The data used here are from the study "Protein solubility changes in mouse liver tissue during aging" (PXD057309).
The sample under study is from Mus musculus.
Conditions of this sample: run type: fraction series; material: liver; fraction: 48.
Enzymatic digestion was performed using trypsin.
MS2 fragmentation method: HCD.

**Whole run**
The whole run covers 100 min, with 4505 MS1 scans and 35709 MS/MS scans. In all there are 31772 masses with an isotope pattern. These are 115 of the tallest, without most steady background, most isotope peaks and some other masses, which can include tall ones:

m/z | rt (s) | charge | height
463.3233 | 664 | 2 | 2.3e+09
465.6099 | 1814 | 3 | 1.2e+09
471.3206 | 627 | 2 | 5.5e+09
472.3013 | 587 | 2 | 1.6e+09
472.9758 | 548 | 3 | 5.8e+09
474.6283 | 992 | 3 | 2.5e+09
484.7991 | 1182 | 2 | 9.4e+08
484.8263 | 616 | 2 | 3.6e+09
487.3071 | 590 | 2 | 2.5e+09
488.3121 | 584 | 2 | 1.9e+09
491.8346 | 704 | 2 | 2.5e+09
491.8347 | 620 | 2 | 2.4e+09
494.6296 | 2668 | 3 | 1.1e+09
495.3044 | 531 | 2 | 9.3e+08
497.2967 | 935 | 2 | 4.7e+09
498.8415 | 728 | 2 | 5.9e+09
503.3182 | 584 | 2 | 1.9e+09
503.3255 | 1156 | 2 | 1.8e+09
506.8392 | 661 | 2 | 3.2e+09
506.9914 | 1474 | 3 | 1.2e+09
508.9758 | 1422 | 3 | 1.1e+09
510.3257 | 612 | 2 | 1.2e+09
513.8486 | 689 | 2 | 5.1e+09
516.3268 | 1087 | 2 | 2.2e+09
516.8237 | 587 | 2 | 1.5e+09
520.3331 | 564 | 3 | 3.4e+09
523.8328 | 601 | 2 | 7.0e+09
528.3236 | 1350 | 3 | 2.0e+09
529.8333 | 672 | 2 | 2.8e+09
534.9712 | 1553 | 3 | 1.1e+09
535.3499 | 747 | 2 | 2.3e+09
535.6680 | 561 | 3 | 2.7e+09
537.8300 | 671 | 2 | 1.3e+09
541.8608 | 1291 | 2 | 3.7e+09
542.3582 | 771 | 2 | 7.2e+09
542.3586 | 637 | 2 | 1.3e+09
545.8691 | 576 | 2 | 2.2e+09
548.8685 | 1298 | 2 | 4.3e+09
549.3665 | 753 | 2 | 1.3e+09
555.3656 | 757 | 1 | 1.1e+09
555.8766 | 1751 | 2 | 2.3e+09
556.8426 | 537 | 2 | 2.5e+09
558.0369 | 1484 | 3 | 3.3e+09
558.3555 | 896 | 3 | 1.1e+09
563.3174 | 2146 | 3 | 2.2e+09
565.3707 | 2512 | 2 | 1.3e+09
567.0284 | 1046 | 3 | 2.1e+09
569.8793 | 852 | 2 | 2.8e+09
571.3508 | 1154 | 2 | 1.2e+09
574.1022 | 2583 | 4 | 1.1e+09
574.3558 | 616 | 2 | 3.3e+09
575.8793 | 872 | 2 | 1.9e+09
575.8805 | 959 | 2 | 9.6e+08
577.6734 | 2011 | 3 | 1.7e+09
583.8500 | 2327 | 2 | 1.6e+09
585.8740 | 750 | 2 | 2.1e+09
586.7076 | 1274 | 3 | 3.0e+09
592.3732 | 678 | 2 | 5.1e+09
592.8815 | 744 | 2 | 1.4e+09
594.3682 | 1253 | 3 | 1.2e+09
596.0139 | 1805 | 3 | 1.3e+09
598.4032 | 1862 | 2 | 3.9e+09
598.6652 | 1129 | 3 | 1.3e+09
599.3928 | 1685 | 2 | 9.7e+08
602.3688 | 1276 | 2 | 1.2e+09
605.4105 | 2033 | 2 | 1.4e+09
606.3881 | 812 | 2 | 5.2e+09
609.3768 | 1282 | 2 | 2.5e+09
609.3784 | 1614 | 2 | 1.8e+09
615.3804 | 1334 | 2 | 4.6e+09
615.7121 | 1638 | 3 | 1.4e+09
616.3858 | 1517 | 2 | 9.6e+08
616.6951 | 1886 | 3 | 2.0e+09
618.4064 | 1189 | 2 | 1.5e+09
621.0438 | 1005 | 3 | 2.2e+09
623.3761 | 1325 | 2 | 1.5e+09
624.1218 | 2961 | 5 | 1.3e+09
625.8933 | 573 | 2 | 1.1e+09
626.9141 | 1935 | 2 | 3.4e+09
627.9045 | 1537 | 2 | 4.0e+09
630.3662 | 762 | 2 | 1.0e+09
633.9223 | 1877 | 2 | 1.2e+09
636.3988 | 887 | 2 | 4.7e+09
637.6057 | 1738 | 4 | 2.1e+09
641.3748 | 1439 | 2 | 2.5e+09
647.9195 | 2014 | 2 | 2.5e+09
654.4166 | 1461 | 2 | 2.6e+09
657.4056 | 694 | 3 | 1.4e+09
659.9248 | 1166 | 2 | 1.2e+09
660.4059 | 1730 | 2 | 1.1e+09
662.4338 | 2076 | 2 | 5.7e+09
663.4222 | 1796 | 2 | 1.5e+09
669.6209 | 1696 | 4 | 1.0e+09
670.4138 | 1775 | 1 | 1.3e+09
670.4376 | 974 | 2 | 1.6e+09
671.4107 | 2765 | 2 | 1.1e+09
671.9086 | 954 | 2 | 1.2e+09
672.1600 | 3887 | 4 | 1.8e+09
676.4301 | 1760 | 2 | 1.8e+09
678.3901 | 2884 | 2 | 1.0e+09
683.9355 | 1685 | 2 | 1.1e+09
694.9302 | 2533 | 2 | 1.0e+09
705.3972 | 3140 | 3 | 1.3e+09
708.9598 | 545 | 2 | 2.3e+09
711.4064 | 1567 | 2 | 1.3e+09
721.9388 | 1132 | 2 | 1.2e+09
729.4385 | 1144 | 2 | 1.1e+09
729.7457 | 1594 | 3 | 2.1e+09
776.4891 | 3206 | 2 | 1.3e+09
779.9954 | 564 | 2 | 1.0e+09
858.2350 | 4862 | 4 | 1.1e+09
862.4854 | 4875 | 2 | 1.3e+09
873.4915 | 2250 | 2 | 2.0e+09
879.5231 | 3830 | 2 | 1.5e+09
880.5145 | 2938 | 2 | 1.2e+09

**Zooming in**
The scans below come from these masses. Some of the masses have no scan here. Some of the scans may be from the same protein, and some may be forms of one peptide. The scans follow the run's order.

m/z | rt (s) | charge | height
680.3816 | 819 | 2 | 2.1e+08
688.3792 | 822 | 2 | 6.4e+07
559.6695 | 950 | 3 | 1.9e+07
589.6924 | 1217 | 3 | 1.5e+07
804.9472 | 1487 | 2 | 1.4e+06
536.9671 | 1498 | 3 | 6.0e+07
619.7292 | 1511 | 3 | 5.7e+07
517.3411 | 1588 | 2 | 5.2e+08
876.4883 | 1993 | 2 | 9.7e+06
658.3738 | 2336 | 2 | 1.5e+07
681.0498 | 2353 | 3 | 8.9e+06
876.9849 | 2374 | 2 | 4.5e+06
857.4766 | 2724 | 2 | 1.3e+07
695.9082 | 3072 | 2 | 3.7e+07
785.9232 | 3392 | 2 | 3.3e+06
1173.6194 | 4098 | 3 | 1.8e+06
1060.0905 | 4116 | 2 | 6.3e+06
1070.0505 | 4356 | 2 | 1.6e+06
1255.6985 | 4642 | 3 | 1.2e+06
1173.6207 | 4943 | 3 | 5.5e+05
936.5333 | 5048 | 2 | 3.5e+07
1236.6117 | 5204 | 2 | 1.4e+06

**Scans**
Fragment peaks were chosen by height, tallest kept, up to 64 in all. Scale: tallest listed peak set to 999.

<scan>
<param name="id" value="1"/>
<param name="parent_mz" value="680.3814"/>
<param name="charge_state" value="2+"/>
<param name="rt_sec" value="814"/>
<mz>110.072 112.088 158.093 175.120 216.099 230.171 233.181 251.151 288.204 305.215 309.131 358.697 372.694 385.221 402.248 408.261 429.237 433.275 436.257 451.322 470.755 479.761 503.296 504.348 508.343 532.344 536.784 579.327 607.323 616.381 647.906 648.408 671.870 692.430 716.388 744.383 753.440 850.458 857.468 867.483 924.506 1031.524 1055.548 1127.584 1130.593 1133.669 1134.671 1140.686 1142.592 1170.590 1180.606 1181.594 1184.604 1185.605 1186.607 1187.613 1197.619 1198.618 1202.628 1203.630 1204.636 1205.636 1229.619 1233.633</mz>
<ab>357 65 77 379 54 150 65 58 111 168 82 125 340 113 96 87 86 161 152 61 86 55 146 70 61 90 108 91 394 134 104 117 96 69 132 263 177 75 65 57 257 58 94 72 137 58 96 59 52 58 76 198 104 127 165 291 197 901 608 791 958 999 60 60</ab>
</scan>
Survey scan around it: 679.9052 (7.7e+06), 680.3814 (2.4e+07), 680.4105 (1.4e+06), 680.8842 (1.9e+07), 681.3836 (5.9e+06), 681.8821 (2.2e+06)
Candidates, best first:
1. [TMTpro]-MGNHLTNLR, 0.99
Explained peaks:
mz,ion
175.12,y1
288.20,y2
402.25,y3
503.30,y4
616.38,y5
753.44,y6
867.48,y7
924.51,y8
436.26,b1
607.32,b3
744.38,b4
372.69,b4++
857.47,b5
429.24,b5++
479.76,b6++
536.78,b7++
158.09,y1-NH3
385.22,y3-NH3
850.46,y7-NH3
470.76,b6-H2O++
408.26,a1
579.33,a3
716.39,a4
671.87,precursor-NH3++
309.13,int. GNH
110.07,immonium H
112.09,immonium R-NH3
305.22,cleaved tag

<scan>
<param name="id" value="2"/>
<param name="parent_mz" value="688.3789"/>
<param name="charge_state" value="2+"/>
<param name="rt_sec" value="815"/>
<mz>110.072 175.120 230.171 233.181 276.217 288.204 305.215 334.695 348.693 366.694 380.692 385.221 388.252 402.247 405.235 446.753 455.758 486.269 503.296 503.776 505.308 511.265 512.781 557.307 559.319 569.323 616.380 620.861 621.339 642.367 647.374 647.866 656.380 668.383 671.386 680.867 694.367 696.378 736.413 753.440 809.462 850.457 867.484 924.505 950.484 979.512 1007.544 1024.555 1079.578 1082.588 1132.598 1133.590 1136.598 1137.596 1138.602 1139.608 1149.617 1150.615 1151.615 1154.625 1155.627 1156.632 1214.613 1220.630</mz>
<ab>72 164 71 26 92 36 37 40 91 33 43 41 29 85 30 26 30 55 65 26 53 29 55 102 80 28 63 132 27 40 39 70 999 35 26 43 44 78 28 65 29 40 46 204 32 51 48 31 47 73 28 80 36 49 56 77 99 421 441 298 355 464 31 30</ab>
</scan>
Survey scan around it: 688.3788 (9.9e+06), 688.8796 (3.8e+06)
Compared with scan 1, this peptide measures about 16.00 Da heavier. The peaks in common include that scan's y1, y2, y3, y4, y5, y6, y7 and y8. Moved by the same mass, divided by the ion's charge: that scan's b4++ to 380.69.
Candidates, best first:
1. [TMTpro]-M[Oxidation]GNHLTNLR, 0.99
Explained peaks:
mz,ion
175.12,y1
288.20,y2
402.25,y3
503.30,y4
616.38,y5
753.44,y6
867.48,y7
924.51,y8
380.69,b4++
385.22,y3-NH3
486.27,y4-NH3
736.41,y6-NH3
850.46,y7-NH3
559.32,b3-CH4SO
696.38,b4-CH4SO
809.46,b5-CH4SO
1024.56,b7-CH4SO
656.38,precursor-CH4SO++
110.07,immonium H
305.22,cleaved tag

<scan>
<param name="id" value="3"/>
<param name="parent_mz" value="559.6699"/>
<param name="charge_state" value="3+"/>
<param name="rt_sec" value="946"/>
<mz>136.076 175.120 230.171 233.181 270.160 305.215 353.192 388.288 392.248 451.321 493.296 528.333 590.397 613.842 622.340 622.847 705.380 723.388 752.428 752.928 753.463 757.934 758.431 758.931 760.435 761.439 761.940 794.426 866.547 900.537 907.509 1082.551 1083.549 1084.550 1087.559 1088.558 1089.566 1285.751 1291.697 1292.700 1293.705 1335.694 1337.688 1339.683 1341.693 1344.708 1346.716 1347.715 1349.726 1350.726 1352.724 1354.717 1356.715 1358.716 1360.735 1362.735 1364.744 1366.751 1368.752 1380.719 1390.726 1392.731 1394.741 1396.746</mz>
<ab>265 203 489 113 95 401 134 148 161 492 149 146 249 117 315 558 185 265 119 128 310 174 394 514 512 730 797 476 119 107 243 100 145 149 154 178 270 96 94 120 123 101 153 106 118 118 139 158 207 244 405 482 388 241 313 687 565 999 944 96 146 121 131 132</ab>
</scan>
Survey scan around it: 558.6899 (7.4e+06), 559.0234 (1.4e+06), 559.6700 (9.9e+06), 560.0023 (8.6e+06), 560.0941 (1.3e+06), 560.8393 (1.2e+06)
Candidates, best first:
1. [TMTpro]-STETALYRK[TMTpro], 0.99
Explained peaks:
mz,ion
451.32,y1
528.33,y6++
1285.75,y8
392.25,b1
493.30,b2
622.34,b3
723.39,b4
794.43,b5
907.51,b6
613.84,b8++
590.40,y2-NH3
753.46,y3-NH3
866.55,y4-NH3
705.38,b4-H2O
136.08,immonium Y
305.22,cleaved tag

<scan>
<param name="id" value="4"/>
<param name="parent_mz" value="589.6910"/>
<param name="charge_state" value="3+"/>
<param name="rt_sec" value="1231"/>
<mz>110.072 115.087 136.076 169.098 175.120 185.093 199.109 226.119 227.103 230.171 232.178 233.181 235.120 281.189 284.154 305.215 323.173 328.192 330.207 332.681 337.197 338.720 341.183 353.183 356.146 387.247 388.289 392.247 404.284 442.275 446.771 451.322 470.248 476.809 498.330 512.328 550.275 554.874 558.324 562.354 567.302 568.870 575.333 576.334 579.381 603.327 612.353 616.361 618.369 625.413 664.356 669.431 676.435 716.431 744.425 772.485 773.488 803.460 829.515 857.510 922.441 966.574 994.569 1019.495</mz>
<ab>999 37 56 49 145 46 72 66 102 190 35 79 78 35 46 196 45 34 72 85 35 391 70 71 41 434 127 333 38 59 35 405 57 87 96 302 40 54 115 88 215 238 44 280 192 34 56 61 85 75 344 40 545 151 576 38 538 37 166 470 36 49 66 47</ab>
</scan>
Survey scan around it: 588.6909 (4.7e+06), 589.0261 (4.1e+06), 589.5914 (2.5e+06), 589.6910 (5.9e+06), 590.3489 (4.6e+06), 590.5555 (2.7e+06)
Candidates, best first:
1. [TMTpro]-SPSPALHPPQK[TMTpro], 0.99
Explained peaks:
mz,ion
451.32,y1
579.38,y2
676.44,y3
338.72,y3++
773.49,y4
387.25,y4++
392.25,b1
576.33,b3
744.43,b5
857.51,b6
994.57,b7
562.35,y2-NH3
330.21,y3-NH3++
558.32,b3-H2O
716.43,a5
829.52,a6
966.57,a7
169.10,int. PA
185.09,int. PS
226.12,int. PQ
235.12,int. HP
323.17,int. PPQ
353.18,int. PSPA
603.33,int. PSPALH
110.07,immonium H
305.22,cleaved tag

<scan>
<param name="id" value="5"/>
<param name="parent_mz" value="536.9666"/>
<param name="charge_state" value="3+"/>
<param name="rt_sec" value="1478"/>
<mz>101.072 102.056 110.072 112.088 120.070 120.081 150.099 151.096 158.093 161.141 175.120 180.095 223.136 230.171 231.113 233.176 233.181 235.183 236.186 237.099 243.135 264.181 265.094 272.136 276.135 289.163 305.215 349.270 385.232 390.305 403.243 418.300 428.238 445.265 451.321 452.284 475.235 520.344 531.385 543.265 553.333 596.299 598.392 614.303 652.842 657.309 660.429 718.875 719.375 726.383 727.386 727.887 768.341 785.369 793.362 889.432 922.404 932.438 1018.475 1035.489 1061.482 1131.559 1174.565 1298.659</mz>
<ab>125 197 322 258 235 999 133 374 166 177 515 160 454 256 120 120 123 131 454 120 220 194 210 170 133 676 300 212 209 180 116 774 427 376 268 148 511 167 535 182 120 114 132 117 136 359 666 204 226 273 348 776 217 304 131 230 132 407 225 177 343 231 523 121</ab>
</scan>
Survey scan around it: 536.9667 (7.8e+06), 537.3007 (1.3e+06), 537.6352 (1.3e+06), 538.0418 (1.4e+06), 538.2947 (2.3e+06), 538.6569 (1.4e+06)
Candidates, best first:
1. [TMTpro]-LLEFQNDRGGR, 0.99
Explained peaks:
mz,ion
175.12,y1
289.16,y3
445.27,y4
223.14,y4++
475.24,y8++
596.30,y10++
418.30,b1
531.39,b2
660.43,b3
158.09,y1-NH3
272.14,y3-NH3
428.24,y4-NH3
543.27,y5-NH3
657.31,y6-NH3
785.37,y7-NH3
932.44,y8-NH3
1061.48,y9-NH3
1174.57,y10-NH3
390.31,a1
243.14,int. LE
276.14,int. FQ
101.07,immonium Q
102.06,immonium E
112.09,immonium R-NH3
120.08,immonium F
305.22,cleaved tag

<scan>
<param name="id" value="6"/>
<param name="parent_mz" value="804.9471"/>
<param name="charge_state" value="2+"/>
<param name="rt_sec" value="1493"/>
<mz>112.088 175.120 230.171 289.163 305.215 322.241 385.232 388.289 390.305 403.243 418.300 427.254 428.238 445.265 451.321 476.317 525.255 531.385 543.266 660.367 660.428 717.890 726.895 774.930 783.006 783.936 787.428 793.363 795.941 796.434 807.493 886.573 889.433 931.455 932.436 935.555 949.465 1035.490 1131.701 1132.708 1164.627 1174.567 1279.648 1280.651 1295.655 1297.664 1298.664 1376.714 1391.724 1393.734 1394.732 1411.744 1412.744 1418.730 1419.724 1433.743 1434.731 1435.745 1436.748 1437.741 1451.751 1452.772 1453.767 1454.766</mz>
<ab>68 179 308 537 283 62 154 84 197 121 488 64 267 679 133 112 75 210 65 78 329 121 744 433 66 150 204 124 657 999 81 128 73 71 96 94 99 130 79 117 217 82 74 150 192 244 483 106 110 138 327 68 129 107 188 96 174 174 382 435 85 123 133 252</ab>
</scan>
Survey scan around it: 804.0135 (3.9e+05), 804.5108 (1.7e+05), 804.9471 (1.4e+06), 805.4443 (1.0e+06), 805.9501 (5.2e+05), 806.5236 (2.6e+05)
The same neutral mass as scan 5, in a different charge state and at about the same time. The peaks in common include scan 5's b1, b2, b3, y1, y3 and y4.
Candidates, best first:
1. [TMTpro]-LLEFQNDRGGR, 0.99
Explained peaks:
mz,ion
175.12,y1
289.16,y3
445.27,y4
949.47,y8
418.30,b1
531.39,b2
660.43,b3
807.49,b4
935.56,b5
1164.63,b7
717.89,b10++
427.25,y4-H2O
428.24,y4-NH3
543.27,y5-NH3
931.46,y8-H2O
932.44,y8-NH3
1174.57,y10-NH3
390.31,a1
795.94,precursor-H2O++
796.43,precursor-NH3++
112.09,immonium R-NH3
305.22,cleaved tag

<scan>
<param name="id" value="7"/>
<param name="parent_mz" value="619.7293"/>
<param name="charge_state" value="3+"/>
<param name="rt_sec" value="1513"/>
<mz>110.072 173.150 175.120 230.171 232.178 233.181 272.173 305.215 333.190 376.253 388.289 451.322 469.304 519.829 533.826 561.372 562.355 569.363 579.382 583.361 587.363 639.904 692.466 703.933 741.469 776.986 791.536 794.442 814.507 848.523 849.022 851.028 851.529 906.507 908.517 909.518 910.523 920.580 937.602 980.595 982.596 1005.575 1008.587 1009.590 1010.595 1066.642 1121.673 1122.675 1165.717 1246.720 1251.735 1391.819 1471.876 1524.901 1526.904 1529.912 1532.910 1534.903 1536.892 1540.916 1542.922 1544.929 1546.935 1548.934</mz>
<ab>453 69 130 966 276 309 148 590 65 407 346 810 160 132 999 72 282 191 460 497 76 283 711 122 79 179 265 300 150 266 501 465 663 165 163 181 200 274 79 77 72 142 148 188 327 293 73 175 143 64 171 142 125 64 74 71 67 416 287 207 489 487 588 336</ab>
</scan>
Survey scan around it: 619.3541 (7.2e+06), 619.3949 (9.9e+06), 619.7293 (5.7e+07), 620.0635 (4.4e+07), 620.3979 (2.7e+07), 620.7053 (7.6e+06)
Candidates, best first:
1. [TMTpro]-AK[TMTpro]EEVLQK[TMTpro], 0.99
Explained peaks:
mz,ion
451.32,y1
579.38,y2
692.47,y3
791.54,y4
920.58,y5
741.47,y7++
376.25,b1
937.60,b3
469.30,b3++
1066.64,b4
533.83,b4++
1165.72,b5
583.36,b5++
639.90,b6++
703.93,b7++
561.37,y2-H2O
562.36,y2-NH3
305.22,cleaved tag

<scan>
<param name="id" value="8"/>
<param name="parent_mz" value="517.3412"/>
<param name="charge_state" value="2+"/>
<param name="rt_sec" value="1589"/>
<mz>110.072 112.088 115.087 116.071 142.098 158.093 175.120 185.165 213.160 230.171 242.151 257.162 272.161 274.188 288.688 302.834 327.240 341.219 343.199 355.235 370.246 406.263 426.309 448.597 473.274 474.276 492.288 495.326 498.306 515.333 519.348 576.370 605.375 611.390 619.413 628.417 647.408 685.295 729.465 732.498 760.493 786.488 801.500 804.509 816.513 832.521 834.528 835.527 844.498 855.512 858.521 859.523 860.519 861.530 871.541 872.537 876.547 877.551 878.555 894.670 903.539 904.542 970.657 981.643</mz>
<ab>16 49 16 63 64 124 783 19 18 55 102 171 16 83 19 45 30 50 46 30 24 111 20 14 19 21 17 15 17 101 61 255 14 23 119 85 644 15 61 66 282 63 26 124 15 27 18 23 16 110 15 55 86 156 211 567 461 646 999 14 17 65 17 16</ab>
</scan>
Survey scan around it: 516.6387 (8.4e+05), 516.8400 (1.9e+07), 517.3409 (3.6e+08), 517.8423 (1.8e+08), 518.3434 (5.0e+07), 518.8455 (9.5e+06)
Candidates, best first:
1. [TMTpro]-TLGAIVR, 0.99
Explained peaks:
mz,ion
175.12,y1
274.19,y2
515.33,y5
628.42,y6
406.26,b1
519.35,b2
576.37,b3
647.41,b4
760.49,b5
158.09,y1-NH3
257.16,y2-NH3
370.25,y3-NH3
498.31,y5-NH3
611.39,y6-NH3
619.41,a4
732.50,a5
242.15,int. LGA
341.22,int. GAIV
355.24,int. LGAI
112.09,immonium R-NH3

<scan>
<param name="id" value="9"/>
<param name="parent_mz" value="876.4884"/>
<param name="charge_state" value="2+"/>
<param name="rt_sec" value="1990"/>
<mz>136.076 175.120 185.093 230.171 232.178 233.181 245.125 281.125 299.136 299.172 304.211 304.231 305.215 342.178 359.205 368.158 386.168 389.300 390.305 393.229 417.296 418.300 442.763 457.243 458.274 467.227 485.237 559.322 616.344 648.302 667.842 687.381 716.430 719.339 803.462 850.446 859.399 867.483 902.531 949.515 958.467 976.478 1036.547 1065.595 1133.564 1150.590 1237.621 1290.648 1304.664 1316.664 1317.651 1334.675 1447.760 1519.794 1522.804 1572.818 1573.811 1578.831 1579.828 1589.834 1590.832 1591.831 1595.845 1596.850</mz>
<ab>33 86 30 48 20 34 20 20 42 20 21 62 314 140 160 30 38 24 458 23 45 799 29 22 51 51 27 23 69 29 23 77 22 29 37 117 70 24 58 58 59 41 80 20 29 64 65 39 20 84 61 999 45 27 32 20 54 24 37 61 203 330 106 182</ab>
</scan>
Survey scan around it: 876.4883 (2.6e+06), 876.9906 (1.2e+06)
Candidates, best first:
1. [TMTpro]-LPSNSVYAGTVPSR, 0.99
Explained peaks:
mz,ion
175.12,y1
359.21,y3
458.27,y4
559.32,y5
616.34,y6
687.38,y7
850.45,y8
949.52,y9
1036.55,y10
1150.59,y11
1237.62,y12
1334.68,y13
667.84,y13++
418.30,b1
716.43,b4
803.46,b5
902.53,b6
1065.60,b7
245.13,y2-NH3
342.18,y3-NH3
1133.56,y11-NH3
1316.66,y13-H2O
1317.65,y13-NH3
390.31,a1
867.48,precursor-H2O++
185.09,int. PS
281.13,int. PSN-H2O
299.14,int. PSN
386.17,int. PSNS
485.24,int. PSNSV
648.30,int. PSNSVY
136.08,immonium Y
305.22,cleaved tag

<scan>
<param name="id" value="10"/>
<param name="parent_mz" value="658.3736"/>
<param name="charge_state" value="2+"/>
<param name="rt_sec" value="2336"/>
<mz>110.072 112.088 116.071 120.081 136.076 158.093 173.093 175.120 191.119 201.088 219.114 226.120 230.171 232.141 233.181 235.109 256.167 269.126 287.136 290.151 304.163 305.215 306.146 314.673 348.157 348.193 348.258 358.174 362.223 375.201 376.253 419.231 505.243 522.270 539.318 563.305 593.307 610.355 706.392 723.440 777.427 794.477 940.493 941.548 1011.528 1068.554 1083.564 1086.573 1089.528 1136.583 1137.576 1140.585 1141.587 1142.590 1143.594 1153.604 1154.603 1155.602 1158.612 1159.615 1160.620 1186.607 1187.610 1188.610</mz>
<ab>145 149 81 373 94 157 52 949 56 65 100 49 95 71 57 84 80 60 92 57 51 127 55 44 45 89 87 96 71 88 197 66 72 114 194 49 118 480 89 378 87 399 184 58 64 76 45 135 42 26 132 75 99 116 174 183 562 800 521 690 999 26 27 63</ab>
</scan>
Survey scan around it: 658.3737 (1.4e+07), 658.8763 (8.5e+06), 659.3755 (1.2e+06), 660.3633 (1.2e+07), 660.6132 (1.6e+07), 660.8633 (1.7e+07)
Candidates, best first:
1. [TMTpro]-AYALAFAER, 0.99
Explained peaks:
mz,ion
175.12,y1
304.16,y2
375.20,y3
522.27,y4
593.31,y5
706.39,y6
777.43,y7
940.49,y8
376.25,b1
539.32,b2
610.36,b3
723.44,b4
794.48,b5
941.55,b6
158.09,y1-NH3
287.14,y2-NH3
358.17,y3-NH3
505.24,y4-NH3
348.26,a1
256.17,int. ALA
290.15,int. AFA
348.16,int. FAE
348.19,int. YAL
419.23,int. YALA
112.09,immonium R-NH3
120.08,immonium F
136.08,immonium Y
305.22,cleaved tag

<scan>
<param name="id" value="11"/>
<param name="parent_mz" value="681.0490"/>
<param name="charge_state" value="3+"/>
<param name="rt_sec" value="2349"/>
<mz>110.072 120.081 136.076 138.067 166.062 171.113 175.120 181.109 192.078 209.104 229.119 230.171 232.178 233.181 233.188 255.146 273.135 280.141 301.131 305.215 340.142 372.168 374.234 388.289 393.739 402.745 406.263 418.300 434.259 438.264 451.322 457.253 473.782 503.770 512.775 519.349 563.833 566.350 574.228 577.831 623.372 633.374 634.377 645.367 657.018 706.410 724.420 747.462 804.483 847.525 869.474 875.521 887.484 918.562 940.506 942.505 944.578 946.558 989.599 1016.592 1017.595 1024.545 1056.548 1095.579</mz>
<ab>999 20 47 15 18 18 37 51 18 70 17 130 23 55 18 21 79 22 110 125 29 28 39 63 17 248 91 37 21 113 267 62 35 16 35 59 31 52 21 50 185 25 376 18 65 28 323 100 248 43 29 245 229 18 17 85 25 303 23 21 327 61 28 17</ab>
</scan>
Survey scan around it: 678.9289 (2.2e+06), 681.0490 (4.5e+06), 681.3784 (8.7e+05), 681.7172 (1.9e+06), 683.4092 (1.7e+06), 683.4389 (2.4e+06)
Candidates, best first:
1. [TMTpro]-TIDLGAAAHYTGDK[TMTpro], 0.99
Explained peaks:
mz,ion
451.32,y1
566.35,y2
623.37,y3
724.42,y4
887.48,y5
1024.55,y6
512.78,y6++
1095.58,y7
406.26,b1
519.35,b2
634.38,b3
747.46,b4
804.48,b5
875.52,b6
946.56,b7
1017.60,b8
577.83,b9++
706.41,y4-H2O
869.47,y5-H2O
503.77,y6-H2O++
847.53,a6
918.56,a7
989.60,a8
171.11,int. LG
181.11,int. AH-CO
209.10,int. AH
229.12,int. ID
273.14,int. HY-CO
280.14,int. AAH
301.13,int. HY
372.17,int. AHY
110.07,immonium H
136.08,immonium Y
305.22,cleaved tag

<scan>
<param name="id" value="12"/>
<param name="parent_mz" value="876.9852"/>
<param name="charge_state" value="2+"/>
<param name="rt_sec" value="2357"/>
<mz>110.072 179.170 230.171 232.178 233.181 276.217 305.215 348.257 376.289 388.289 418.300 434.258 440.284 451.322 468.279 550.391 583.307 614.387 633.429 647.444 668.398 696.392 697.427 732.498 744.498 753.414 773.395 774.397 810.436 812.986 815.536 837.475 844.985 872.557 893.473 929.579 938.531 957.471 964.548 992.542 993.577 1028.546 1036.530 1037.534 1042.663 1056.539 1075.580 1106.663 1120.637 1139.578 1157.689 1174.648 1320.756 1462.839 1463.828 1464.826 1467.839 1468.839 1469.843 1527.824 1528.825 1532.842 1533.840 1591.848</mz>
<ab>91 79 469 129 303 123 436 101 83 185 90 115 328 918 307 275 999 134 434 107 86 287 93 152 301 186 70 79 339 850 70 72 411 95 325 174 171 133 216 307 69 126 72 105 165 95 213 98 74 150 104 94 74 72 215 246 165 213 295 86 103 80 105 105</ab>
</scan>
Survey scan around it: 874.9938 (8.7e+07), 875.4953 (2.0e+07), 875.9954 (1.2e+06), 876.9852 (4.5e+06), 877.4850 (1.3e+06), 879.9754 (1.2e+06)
Candidates, best first:
1. [TMTpro]-YDLGGM[Oxidation]VM[Oxidation]VK[TMTpro], 0.99
Explained peaks:
mz,ion
451.32,y1
550.39,y2
697.43,y3
468.28,b1
583.31,b2
696.39,b3
753.41,b4
810.44,b5
957.47,b6
1056.54,b7
633.43,y3-CH4SO
732.50,y4-CH4SO
993.58,y7-CH4SO
1106.66,y8-CH4SO
893.47,b6-CH4SO
992.54,b7-CH4SO
1139.58,b8-CH4SO
440.28,a1
668.40,a3
1028.55,a7
844.99,precursor-CH4SO++
305.22,cleaved tag

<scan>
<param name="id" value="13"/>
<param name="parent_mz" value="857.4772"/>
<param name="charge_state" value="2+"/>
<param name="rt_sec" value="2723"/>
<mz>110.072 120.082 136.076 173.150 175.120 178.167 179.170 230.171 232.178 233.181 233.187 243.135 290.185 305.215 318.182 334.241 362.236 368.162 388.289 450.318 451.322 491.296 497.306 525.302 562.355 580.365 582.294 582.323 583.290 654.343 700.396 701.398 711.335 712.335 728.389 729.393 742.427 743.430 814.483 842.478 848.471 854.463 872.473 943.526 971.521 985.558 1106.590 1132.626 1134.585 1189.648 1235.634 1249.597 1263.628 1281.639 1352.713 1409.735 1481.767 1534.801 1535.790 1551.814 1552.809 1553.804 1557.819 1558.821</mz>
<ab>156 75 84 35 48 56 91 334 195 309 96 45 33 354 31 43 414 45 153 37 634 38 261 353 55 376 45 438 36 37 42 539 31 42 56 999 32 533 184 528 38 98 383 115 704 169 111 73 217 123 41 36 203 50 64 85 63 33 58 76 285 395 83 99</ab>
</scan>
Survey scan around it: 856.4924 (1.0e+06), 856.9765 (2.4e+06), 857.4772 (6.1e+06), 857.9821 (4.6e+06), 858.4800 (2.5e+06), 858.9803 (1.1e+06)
Candidates, best first:
1. [TMTpro]-GYGFIEYEK[TMTpro], 0.99
Explained peaks:
mz,ion
451.32,y1
580.37,y2
743.43,y3
872.47,y4
985.56,y5
1132.63,y6
1189.65,y7
1352.71,y8
362.24,b1
525.30,b2
582.32,b3
729.39,b4
842.48,b5
971.52,b6
1134.59,b7
1263.63,b8
562.36,y2-H2O
854.46,y4-H2O
334.24,a1
497.31,a2
701.40,a4
814.48,a5
943.53,a6
1106.59,a7
1235.63,a8
848.47,precursor-H2O++
243.14,int. IE
318.18,int. GFI
368.16,int. YGF
120.08,immonium F
136.08,immonium Y
305.22,cleaved tag

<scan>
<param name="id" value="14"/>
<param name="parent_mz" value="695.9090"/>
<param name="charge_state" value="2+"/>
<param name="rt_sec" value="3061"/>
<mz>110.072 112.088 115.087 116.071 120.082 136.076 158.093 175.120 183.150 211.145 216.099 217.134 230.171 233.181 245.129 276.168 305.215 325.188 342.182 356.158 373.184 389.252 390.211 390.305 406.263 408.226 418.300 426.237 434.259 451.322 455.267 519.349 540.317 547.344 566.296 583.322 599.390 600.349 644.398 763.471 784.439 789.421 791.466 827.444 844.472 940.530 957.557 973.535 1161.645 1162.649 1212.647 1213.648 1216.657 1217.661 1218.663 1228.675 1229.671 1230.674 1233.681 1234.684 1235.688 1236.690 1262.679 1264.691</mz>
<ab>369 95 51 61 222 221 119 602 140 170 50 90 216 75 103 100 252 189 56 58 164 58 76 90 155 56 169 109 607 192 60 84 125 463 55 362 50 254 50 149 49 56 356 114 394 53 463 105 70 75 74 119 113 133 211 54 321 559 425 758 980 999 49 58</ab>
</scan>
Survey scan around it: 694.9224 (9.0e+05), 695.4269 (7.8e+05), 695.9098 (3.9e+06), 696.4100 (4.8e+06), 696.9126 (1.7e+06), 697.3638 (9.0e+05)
Candidates, best first:
1. [TMTpro]-ELPFPLNTR, 0.99
Explained peaks:
mz,ion
175.12,y1
276.17,y2
390.21,y3
600.35,y5
844.47,y7
957.56,y8
434.26,b1
547.34,b2
644.40,b3
791.47,b4
158.09,y1-NH3
373.18,y3-NH3
583.32,y5-NH3
827.44,y7-NH3
940.53,y8-NH3
406.26,a1
519.35,a2
763.47,a4
325.19,int. PLN
342.18,int. PFP
426.24,int. PLNT
455.27,int. LPFP
112.09,immonium R-NH3
120.08,immonium F
305.22,cleaved tag

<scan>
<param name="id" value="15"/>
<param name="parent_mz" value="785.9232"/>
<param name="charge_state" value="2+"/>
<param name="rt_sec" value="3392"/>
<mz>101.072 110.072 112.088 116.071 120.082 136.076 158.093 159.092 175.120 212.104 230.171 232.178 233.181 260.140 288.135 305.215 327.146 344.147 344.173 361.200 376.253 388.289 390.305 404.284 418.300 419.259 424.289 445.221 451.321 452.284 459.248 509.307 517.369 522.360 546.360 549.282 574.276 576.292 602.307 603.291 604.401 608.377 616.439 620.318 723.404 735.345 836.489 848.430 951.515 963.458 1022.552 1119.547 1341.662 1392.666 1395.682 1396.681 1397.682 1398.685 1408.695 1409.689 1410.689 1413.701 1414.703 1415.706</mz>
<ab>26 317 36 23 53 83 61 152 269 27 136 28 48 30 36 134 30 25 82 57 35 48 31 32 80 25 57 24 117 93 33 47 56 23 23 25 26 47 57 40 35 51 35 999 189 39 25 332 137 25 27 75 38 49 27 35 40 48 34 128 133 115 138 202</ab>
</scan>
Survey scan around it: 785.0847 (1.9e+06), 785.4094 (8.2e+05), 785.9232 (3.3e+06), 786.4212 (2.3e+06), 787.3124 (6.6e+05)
Candidates, best first:
1. [TMTpro]-FGVDLDASTWR, 0.90
Explained peaks:
mz,ion
175.12,y1
361.20,y2
549.28,y4
620.32,y5
735.35,y6
848.43,y7
963.46,y8
1119.55,y10
452.28,b1
509.31,b2
608.38,b3
723.40,b4
836.49,b5
951.52,b6
1022.55,b7
158.09,y1-NH3
344.17,y2-NH3
445.22,y3-NH3
602.31,y5-H2O
603.29,y5-NH3
424.29,a1
260.14,int. TW-CO
288.14,int. TW
344.15,int. DLD
112.09,immonium R-NH3
120.08,immonium F
159.09,immonium W
305.22,cleaved tag

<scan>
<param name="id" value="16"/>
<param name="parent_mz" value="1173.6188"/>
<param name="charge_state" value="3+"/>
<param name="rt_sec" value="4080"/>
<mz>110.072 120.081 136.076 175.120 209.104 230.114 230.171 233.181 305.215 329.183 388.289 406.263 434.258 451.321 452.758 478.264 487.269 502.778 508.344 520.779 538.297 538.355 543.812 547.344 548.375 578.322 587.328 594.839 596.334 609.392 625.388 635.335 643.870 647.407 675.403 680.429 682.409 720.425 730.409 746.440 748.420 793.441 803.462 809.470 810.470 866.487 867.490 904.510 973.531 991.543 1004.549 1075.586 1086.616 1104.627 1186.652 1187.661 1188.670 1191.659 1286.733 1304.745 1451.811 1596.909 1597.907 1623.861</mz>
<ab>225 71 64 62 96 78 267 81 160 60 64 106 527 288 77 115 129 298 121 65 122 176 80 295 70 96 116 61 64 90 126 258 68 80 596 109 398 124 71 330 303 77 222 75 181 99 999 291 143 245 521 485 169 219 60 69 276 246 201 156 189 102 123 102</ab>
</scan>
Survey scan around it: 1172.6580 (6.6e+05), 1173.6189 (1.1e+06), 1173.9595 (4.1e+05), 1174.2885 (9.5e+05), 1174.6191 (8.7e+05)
Candidates, best first:
1. [TMTpro]-ELQAGTSLSLFGDSYETQVIAHGQGSSK[TMTpro], 0.99
Explained peaks:
mz,ion
451.32,y1
538.36,y2
625.39,y3
682.41,y4
810.47,y5
867.49,y6
1004.55,y7
502.78,y7++
1075.59,y8
538.30,y8++
1188.67,y9
594.84,y9++
434.26,b1
547.34,b2
675.40,b3
746.44,b4
803.46,b5
904.51,b6
991.54,b7
1104.63,b8
1191.66,b9
1304.75,b10
1451.81,b11
1623.86,b13
793.44,y5-NH3
973.53,b7-H2O
1086.62,b8-H2O
1286.73,b10-H2O
406.26,a1
647.41,a3
209.10,int. AH
230.11,int. TQ
329.18,int. TQV
110.07,immonium H
120.08,immonium F
136.08,immonium Y
305.22,cleaved tag

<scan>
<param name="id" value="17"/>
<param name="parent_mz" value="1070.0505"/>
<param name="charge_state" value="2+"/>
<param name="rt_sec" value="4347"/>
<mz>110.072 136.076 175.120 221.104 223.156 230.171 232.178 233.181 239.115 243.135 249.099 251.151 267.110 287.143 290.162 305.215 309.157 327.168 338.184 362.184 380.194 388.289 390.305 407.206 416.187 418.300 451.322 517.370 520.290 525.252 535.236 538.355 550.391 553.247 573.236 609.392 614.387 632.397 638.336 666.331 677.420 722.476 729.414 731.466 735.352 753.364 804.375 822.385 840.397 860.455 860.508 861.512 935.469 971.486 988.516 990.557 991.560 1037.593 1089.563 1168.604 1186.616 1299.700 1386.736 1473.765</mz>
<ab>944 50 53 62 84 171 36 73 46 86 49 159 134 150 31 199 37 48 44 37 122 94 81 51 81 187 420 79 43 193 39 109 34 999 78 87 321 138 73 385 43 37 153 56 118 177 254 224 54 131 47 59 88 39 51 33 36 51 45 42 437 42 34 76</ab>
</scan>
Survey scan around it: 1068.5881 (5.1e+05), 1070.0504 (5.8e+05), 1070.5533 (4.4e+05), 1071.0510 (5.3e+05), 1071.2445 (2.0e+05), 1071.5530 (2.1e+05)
Candidates, best first:
1. [Acetyl]-MLEHLSSLPTQMDYK[TMTpro], 0.99
Explained peaks:
mz,ion
451.32,y1
614.39,y2
729.41,y3
860.46,y4
988.52,y5
1089.56,y6
1186.62,y7
1299.70,y8
1386.74,y9
1473.77,y10
287.14,b2
416.19,b3
553.25,b4
666.33,b5
753.36,b6
840.40,b7
971.49,y5-NH3
1168.60,y7-H2O
535.24,b4-H2O
735.35,b6-H2O
822.39,b7-H2O
935.47,b8-H2O
525.25,a4
638.34,a5
223.16,int. HL-CO
239.12,int. EH-CO
243.14,int. LE
249.10,int. EH-H2O
251.15,int. HL
267.11,int. EH
309.16,int. PTQ-H2O
327.17,int. PTQ
338.18,int. HLS
362.18,int. LEH-H2O
380.19,int. LEH
573.24,int. PTQMD
110.07,immonium H
136.08,immonium Y
305.22,cleaved tag

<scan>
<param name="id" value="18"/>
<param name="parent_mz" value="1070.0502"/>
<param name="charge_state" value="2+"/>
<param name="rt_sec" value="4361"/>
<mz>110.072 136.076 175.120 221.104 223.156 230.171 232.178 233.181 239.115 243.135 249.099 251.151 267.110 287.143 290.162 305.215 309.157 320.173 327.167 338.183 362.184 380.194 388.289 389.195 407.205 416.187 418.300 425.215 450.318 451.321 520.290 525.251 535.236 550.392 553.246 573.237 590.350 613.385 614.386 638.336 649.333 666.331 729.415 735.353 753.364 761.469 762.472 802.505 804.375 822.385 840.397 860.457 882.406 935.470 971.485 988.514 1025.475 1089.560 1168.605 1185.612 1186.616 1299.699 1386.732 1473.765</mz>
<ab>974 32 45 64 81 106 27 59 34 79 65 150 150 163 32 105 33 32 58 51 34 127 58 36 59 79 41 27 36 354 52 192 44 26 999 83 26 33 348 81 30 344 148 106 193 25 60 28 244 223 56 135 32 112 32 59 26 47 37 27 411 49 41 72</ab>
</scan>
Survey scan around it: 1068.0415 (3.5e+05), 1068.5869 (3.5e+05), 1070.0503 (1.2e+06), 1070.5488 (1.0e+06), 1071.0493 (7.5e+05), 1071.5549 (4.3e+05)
Same precursor as scan 17 and at about the same time. Recurring here: scan 17's y3, y4, y5, y6, y7, y8, y9 and y10.
Candidates, best first:
1. [Acetyl]-MLEHLSSLPTQMDYK[TMTpro], 0.99
Explained peaks:
mz,ion
451.32,y1
614.39,y2
729.42,y3
860.46,y4
988.51,y5
1089.56,y6
1186.62,y7
1299.70,y8
1386.73,y9
1473.77,y10
287.14,b2
416.19,b3
553.25,b4
666.33,b5
753.36,b6
840.40,b7
971.49,y5-NH3
1168.61,y7-H2O
535.24,b4-H2O
735.35,b6-H2O
822.39,b7-H2O
935.47,b8-H2O
525.25,a4
638.34,a5
223.16,int. HL-CO
239.12,int. EH-CO
243.14,int. LE
249.10,int. EH-H2O
251.15,int. HL
267.11,int. EH
309.16,int. PTQ-H2O
320.17,int. HLS-H2O
327.17,int. PTQ
338.18,int. HLS
362.18,int. LEH-H2O
380.19,int. LEH
425.22,int. HLSS
573.24,int. PTQMD
110.07,immonium H
136.08,immonium Y
305.22,cleaved tag

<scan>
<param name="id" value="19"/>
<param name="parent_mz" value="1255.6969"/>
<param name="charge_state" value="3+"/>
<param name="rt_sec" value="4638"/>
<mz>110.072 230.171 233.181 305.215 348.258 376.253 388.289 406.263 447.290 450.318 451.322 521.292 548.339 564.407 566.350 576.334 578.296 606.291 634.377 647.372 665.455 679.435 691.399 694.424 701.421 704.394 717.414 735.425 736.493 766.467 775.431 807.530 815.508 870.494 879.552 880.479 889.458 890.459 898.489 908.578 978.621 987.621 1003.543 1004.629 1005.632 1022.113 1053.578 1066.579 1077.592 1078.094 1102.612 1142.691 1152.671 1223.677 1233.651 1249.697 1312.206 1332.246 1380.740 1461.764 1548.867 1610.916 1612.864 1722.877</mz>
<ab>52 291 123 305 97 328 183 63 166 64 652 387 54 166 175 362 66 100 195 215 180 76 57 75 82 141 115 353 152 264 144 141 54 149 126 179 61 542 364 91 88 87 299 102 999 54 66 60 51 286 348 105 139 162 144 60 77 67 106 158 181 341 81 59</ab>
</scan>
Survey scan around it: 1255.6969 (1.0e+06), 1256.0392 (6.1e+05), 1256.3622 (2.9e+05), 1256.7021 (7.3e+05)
Candidates, best first:
1. [TMTpro]-AAEAGADLVMLDNFK[TMTpro]PEELHPTAATLK[TMTpro], 0.99
Explained peaks:
mz,ion
451.32,y1
564.41,y2
665.46,y3
736.49,y4
807.53,y5
908.58,y6
1005.63,y7
1142.69,y8
1610.92,y12
1022.11,y13++
1152.67,y15++
1332.25,y18++
376.25,b1
447.29,b2
576.33,b3
647.37,b4
704.39,b5
775.43,b6
890.46,b7
1003.54,b8
1102.61,b9
1233.65,b10
1461.76,b12
1722.88,b14
1078.09,b15++
1312.21,b19++
1380.74,b20++
987.62,y7-H2O
348.26,a1
548.34,a3
1249.70,precursor-H2O+++
606.29,int. PEELH
694.42,int. NFK[TMTpro]
110.07,immonium H
305.22,cleaved tag

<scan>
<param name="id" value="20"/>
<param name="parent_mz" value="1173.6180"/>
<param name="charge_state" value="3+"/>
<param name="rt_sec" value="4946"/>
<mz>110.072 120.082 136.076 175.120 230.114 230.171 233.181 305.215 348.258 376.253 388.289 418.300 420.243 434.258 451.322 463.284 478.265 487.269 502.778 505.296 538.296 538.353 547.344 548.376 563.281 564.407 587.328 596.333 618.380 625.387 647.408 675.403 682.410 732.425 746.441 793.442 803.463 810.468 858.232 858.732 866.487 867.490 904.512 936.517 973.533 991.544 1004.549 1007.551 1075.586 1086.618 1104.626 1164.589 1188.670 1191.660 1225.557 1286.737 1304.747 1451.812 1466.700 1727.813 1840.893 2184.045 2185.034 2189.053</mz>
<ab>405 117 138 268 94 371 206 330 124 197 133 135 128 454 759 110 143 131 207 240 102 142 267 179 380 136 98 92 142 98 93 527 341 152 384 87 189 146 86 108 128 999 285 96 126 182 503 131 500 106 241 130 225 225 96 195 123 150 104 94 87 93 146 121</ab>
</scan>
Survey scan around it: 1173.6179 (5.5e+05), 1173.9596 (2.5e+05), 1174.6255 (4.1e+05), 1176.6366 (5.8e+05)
The same precursor as scan 16, but 14 min later. The peaks in common include that scan's y4, y5, y6, y7, y7++, y8, y8++ and y9.
Candidates, best first:
1. [TMTpro]-ELQAGTSLSLFGDSYETQVIAHGQGSSK[TMTpro], 0.99
Explained peaks:
mz,ion
451.32,y1
538.35,y2
625.39,y3
682.41,y4
810.47,y5
867.49,y6
1004.55,y7
502.78,y7++
1075.59,y8
538.30,y8++
1188.67,y9
1164.59,y19++
434.26,b1
547.34,b2
675.40,b3
746.44,b4
803.46,b5
904.51,b6
991.54,b7
1104.63,b8
1191.66,b9
1304.75,b10
1451.81,b11
793.44,y5-NH3
973.53,b7-H2O
1086.62,b8-H2O
1286.74,b10-H2O
647.41,a3
230.11,int. TQ
110.07,immonium H
120.08,immonium F
136.08,immonium Y
305.22,cleaved tag

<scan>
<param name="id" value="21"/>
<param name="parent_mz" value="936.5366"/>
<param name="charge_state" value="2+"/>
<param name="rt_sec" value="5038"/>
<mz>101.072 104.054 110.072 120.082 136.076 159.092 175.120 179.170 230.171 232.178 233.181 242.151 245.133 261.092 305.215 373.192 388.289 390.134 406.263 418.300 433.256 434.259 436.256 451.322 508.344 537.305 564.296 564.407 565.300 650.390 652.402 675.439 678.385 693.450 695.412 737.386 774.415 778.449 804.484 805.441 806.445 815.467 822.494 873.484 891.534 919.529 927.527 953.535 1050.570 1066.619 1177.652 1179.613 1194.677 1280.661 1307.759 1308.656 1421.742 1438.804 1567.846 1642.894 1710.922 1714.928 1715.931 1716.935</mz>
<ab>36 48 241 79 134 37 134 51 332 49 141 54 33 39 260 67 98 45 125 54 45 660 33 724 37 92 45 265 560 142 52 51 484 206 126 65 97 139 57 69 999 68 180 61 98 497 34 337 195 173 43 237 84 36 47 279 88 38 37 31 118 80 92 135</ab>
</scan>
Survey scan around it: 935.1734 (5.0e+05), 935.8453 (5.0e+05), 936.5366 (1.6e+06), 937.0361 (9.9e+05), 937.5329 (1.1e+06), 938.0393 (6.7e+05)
Candidates, best first:
1. [TMTpro]-EMLQIMEEIK[TMTpro], 0.99
Explained peaks:
mz,ion
451.32,y1
564.41,y2
693.45,y3
822.49,y4
953.54,y5
1066.62,y6
1194.68,y7
1307.76,y8
1438.80,y9
434.26,b1
565.30,b2
678.39,b3
806.45,b4
919.53,b5
1050.57,b6
1179.61,b7
1308.66,b8
1421.74,b9
675.44,y3-H2O
804.48,y4-H2O
1177.65,y7-NH3
406.26,a1
537.31,a2
650.39,a3
778.45,a4
891.53,a5
1280.66,a8
927.53,precursor-H2O++
242.15,int. LQ
245.13,int. ML
261.09,int. ME
373.19,int. MLQ
390.13,int. MEE
101.07,immonium Q
104.05,immonium M
305.22,cleaved tag

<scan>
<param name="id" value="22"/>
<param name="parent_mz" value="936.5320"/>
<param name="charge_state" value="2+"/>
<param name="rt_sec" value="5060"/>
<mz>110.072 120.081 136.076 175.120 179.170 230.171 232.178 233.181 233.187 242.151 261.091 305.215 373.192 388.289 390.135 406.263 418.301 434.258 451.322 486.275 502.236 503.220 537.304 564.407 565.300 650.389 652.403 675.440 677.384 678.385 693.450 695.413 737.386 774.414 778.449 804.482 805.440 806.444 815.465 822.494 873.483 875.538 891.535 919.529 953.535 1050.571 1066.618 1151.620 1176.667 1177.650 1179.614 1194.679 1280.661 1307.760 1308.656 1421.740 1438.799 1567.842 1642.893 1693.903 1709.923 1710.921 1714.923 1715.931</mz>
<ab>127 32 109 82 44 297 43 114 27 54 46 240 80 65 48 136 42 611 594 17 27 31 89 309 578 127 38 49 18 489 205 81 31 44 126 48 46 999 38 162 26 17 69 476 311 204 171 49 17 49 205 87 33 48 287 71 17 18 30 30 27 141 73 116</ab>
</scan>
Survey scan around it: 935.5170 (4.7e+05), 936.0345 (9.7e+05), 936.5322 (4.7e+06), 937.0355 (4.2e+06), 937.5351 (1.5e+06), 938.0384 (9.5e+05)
The same precursor as scan 21 and at about the same time. The peaks in common include that scan's y2, y3, y4, y5, y6, y7, y8 and y9.
Candidates, best first:
1. [TMTpro]-EMLQIMEEIK[TMTpro], 0.99
Explained peaks:
mz,ion
451.32,y1
564.41,y2
693.45,y3
822.49,y4
953.54,y5
1066.62,y6
1194.68,y7
1307.76,y8
1438.80,y9
434.26,b1
565.30,b2
678.39,b3
806.44,b4
919.53,b5
1050.57,b6
1179.61,b7
1308.66,b8
1421.74,b9
675.44,y3-H2O
804.48,y4-H2O
1176.67,y7-H2O
1177.65,y7-NH3
406.26,a1
537.30,a2
650.39,a3
778.45,a4
891.54,a5
1151.62,a7
1280.66,a8
242.15,int. LQ
261.09,int. ME
373.19,int. MLQ
390.14,int. MEE
486.28,int. MLQI
502.24,int. QIME
503.22,int. IMEE
305.22,cleaved tag

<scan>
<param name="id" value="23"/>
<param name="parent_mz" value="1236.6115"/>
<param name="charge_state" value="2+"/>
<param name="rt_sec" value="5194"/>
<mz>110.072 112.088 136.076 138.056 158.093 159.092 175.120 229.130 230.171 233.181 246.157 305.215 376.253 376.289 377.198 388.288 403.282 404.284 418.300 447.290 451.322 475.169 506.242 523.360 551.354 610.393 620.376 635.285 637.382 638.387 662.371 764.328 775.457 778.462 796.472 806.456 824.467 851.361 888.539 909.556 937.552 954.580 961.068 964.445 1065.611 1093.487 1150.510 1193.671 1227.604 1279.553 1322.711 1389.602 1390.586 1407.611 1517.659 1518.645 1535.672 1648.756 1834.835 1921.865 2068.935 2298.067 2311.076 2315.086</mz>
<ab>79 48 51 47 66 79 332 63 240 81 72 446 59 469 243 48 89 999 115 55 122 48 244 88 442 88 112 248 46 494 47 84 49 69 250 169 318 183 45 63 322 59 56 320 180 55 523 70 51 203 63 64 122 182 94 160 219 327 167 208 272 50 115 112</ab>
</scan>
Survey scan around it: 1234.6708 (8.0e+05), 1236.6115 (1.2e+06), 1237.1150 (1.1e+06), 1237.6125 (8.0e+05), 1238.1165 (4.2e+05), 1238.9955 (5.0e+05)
Candidates, best first:
1. [TMTpro]-VFSWLQQEGELSEEEMAR, 0.99
Explained peaks:
mz,ion
175.12,y1
246.16,y2
377.20,y3
506.24,y4
635.29,y5
764.33,y6
851.36,y7
964.45,y8
1093.49,y9
1150.51,y10
1279.55,y11
1407.61,y12
1535.67,y13
1648.76,y14
1834.84,y15
1921.87,y16
2068.94,y17
404.28,b1
551.35,b2
638.39,b3
824.47,b4
937.55,b5
1065.61,b6
1193.67,b7
1322.71,b8
158.09,y1-NH3
229.13,y2-NH3
1389.60,y12-H2O
1390.59,y12-NH3
1517.66,y13-H2O
1518.65,y13-NH3
620.38,b3-H2O
806.46,b4-H2O
376.29,a1
523.36,a2
610.39,a3
796.47,a4
909.56,a5
1227.60,precursor-H2O++
475.17,int. SEEE
112.09,immonium R-NH3
159.09,immonium W
305.22,cleaved tag

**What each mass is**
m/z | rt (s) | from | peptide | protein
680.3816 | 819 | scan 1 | [TMTpro]-MGNHLTNLR | Ftl1
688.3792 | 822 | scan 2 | [TMTpro]-M[Oxidation]GNHLTNLR | Ftl1
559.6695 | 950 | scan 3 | [TMTpro]-STETALYRK[TMTpro] | Fkbp8
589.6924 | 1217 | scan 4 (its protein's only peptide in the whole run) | [TMTpro]-SPSPALHPPQK[TMTpro] | Ythdc2 (rests on one peptide)
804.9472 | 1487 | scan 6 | [TMTpro]-LLEFQNDRGGR | Ftl1
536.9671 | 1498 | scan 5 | [TMTpro]-LLEFQNDRGGR | Ftl1
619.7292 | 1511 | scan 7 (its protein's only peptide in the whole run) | [TMTpro]-AK[TMTpro]EEVLQK[TMTpro] | Utrn (rests on one peptide)
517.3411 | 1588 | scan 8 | [TMTpro]-TLGAIVR | Hsd17b4
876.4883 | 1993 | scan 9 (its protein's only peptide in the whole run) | [TMTpro]-LPSNSVYAGTVPSR | Mavs (rests on one peptide)
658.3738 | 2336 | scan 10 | [TMTpro]-AYALAFAER | Hsd17b4
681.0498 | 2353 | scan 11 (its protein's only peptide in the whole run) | [TMTpro]-TIDLGAAAHYTGDK[TMTpro] | Clint1 (rests on one peptide)
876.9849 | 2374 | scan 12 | [TMTpro]-YDLGGM[Oxidation]VM[Oxidation]VK[TMTpro] | Qprt
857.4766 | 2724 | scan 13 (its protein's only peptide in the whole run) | [TMTpro]-GYGFIEYEK[TMTpro] | Puf60 (rests on one peptide)
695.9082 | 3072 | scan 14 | [TMTpro]-ELPFPLNTR | Haao
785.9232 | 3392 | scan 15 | [TMTpro]-FGVDLDASTWR | Gart
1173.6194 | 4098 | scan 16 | [TMTpro]-ELQAGTSLSLFGDSYETQVIAHGQGSSK[TMTpro] | Haao
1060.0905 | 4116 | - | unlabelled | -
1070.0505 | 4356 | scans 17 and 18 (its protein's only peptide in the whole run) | [Acetyl]-MLEHLSSLPTQMDYK[TMTpro] | Spcs1 (rests on one peptide)
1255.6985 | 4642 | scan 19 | [TMTpro]-AAEAGADLVMLDNFK[TMTpro]PEELHPTAATLK[TMTpro] | Qprt
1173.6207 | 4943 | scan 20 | [TMTpro]-ELQAGTSLSLFGDSYETQVIAHGQGSSK[TMTpro] | Haao
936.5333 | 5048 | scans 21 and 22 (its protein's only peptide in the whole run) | [TMTpro]-EMLQIMEEIK[TMTpro] | Agxt (rests on one peptide)
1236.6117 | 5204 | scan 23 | [TMTpro]-VFSWLQQEGELSEEEMAR | Gart

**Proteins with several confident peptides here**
- Scans 1, 2, 5 and 6: 2 peptides of Ferritin light chain 1 (Ftl1, P29391). These scans cover residues 66-76 and 145-153 of its 183 residues.
- Scans 8 and 10: 2 peptides of Peroxisomal multifunctional enzyme type 2 (Hsd17b4, P51660). These scans cover residues 24-32 and 252-258 of its 735 residues.
- Scans 12 and 19: 2 peptides of Nicotinate-nucleotide pyrophosphorylase [carboxylating] (Qprt, Q91X91). These scans cover residues 162-171 and 211-237 of its 299 residues.
- Scans 14, 16 and 20: 2 peptides of 3-hydroxyanthranilate 3,4-dioxygenase (Haao, Q78JT3). These scans cover residues 167-175 and 193-220 of its 286 residues.
- Scans 15 and 23: 2 peptides of Trifunctional purine biosynthetic protein adenosine-3 (Gart, Q64737). These scans cover residues 698-708 and 712-729 of its 1010 residues.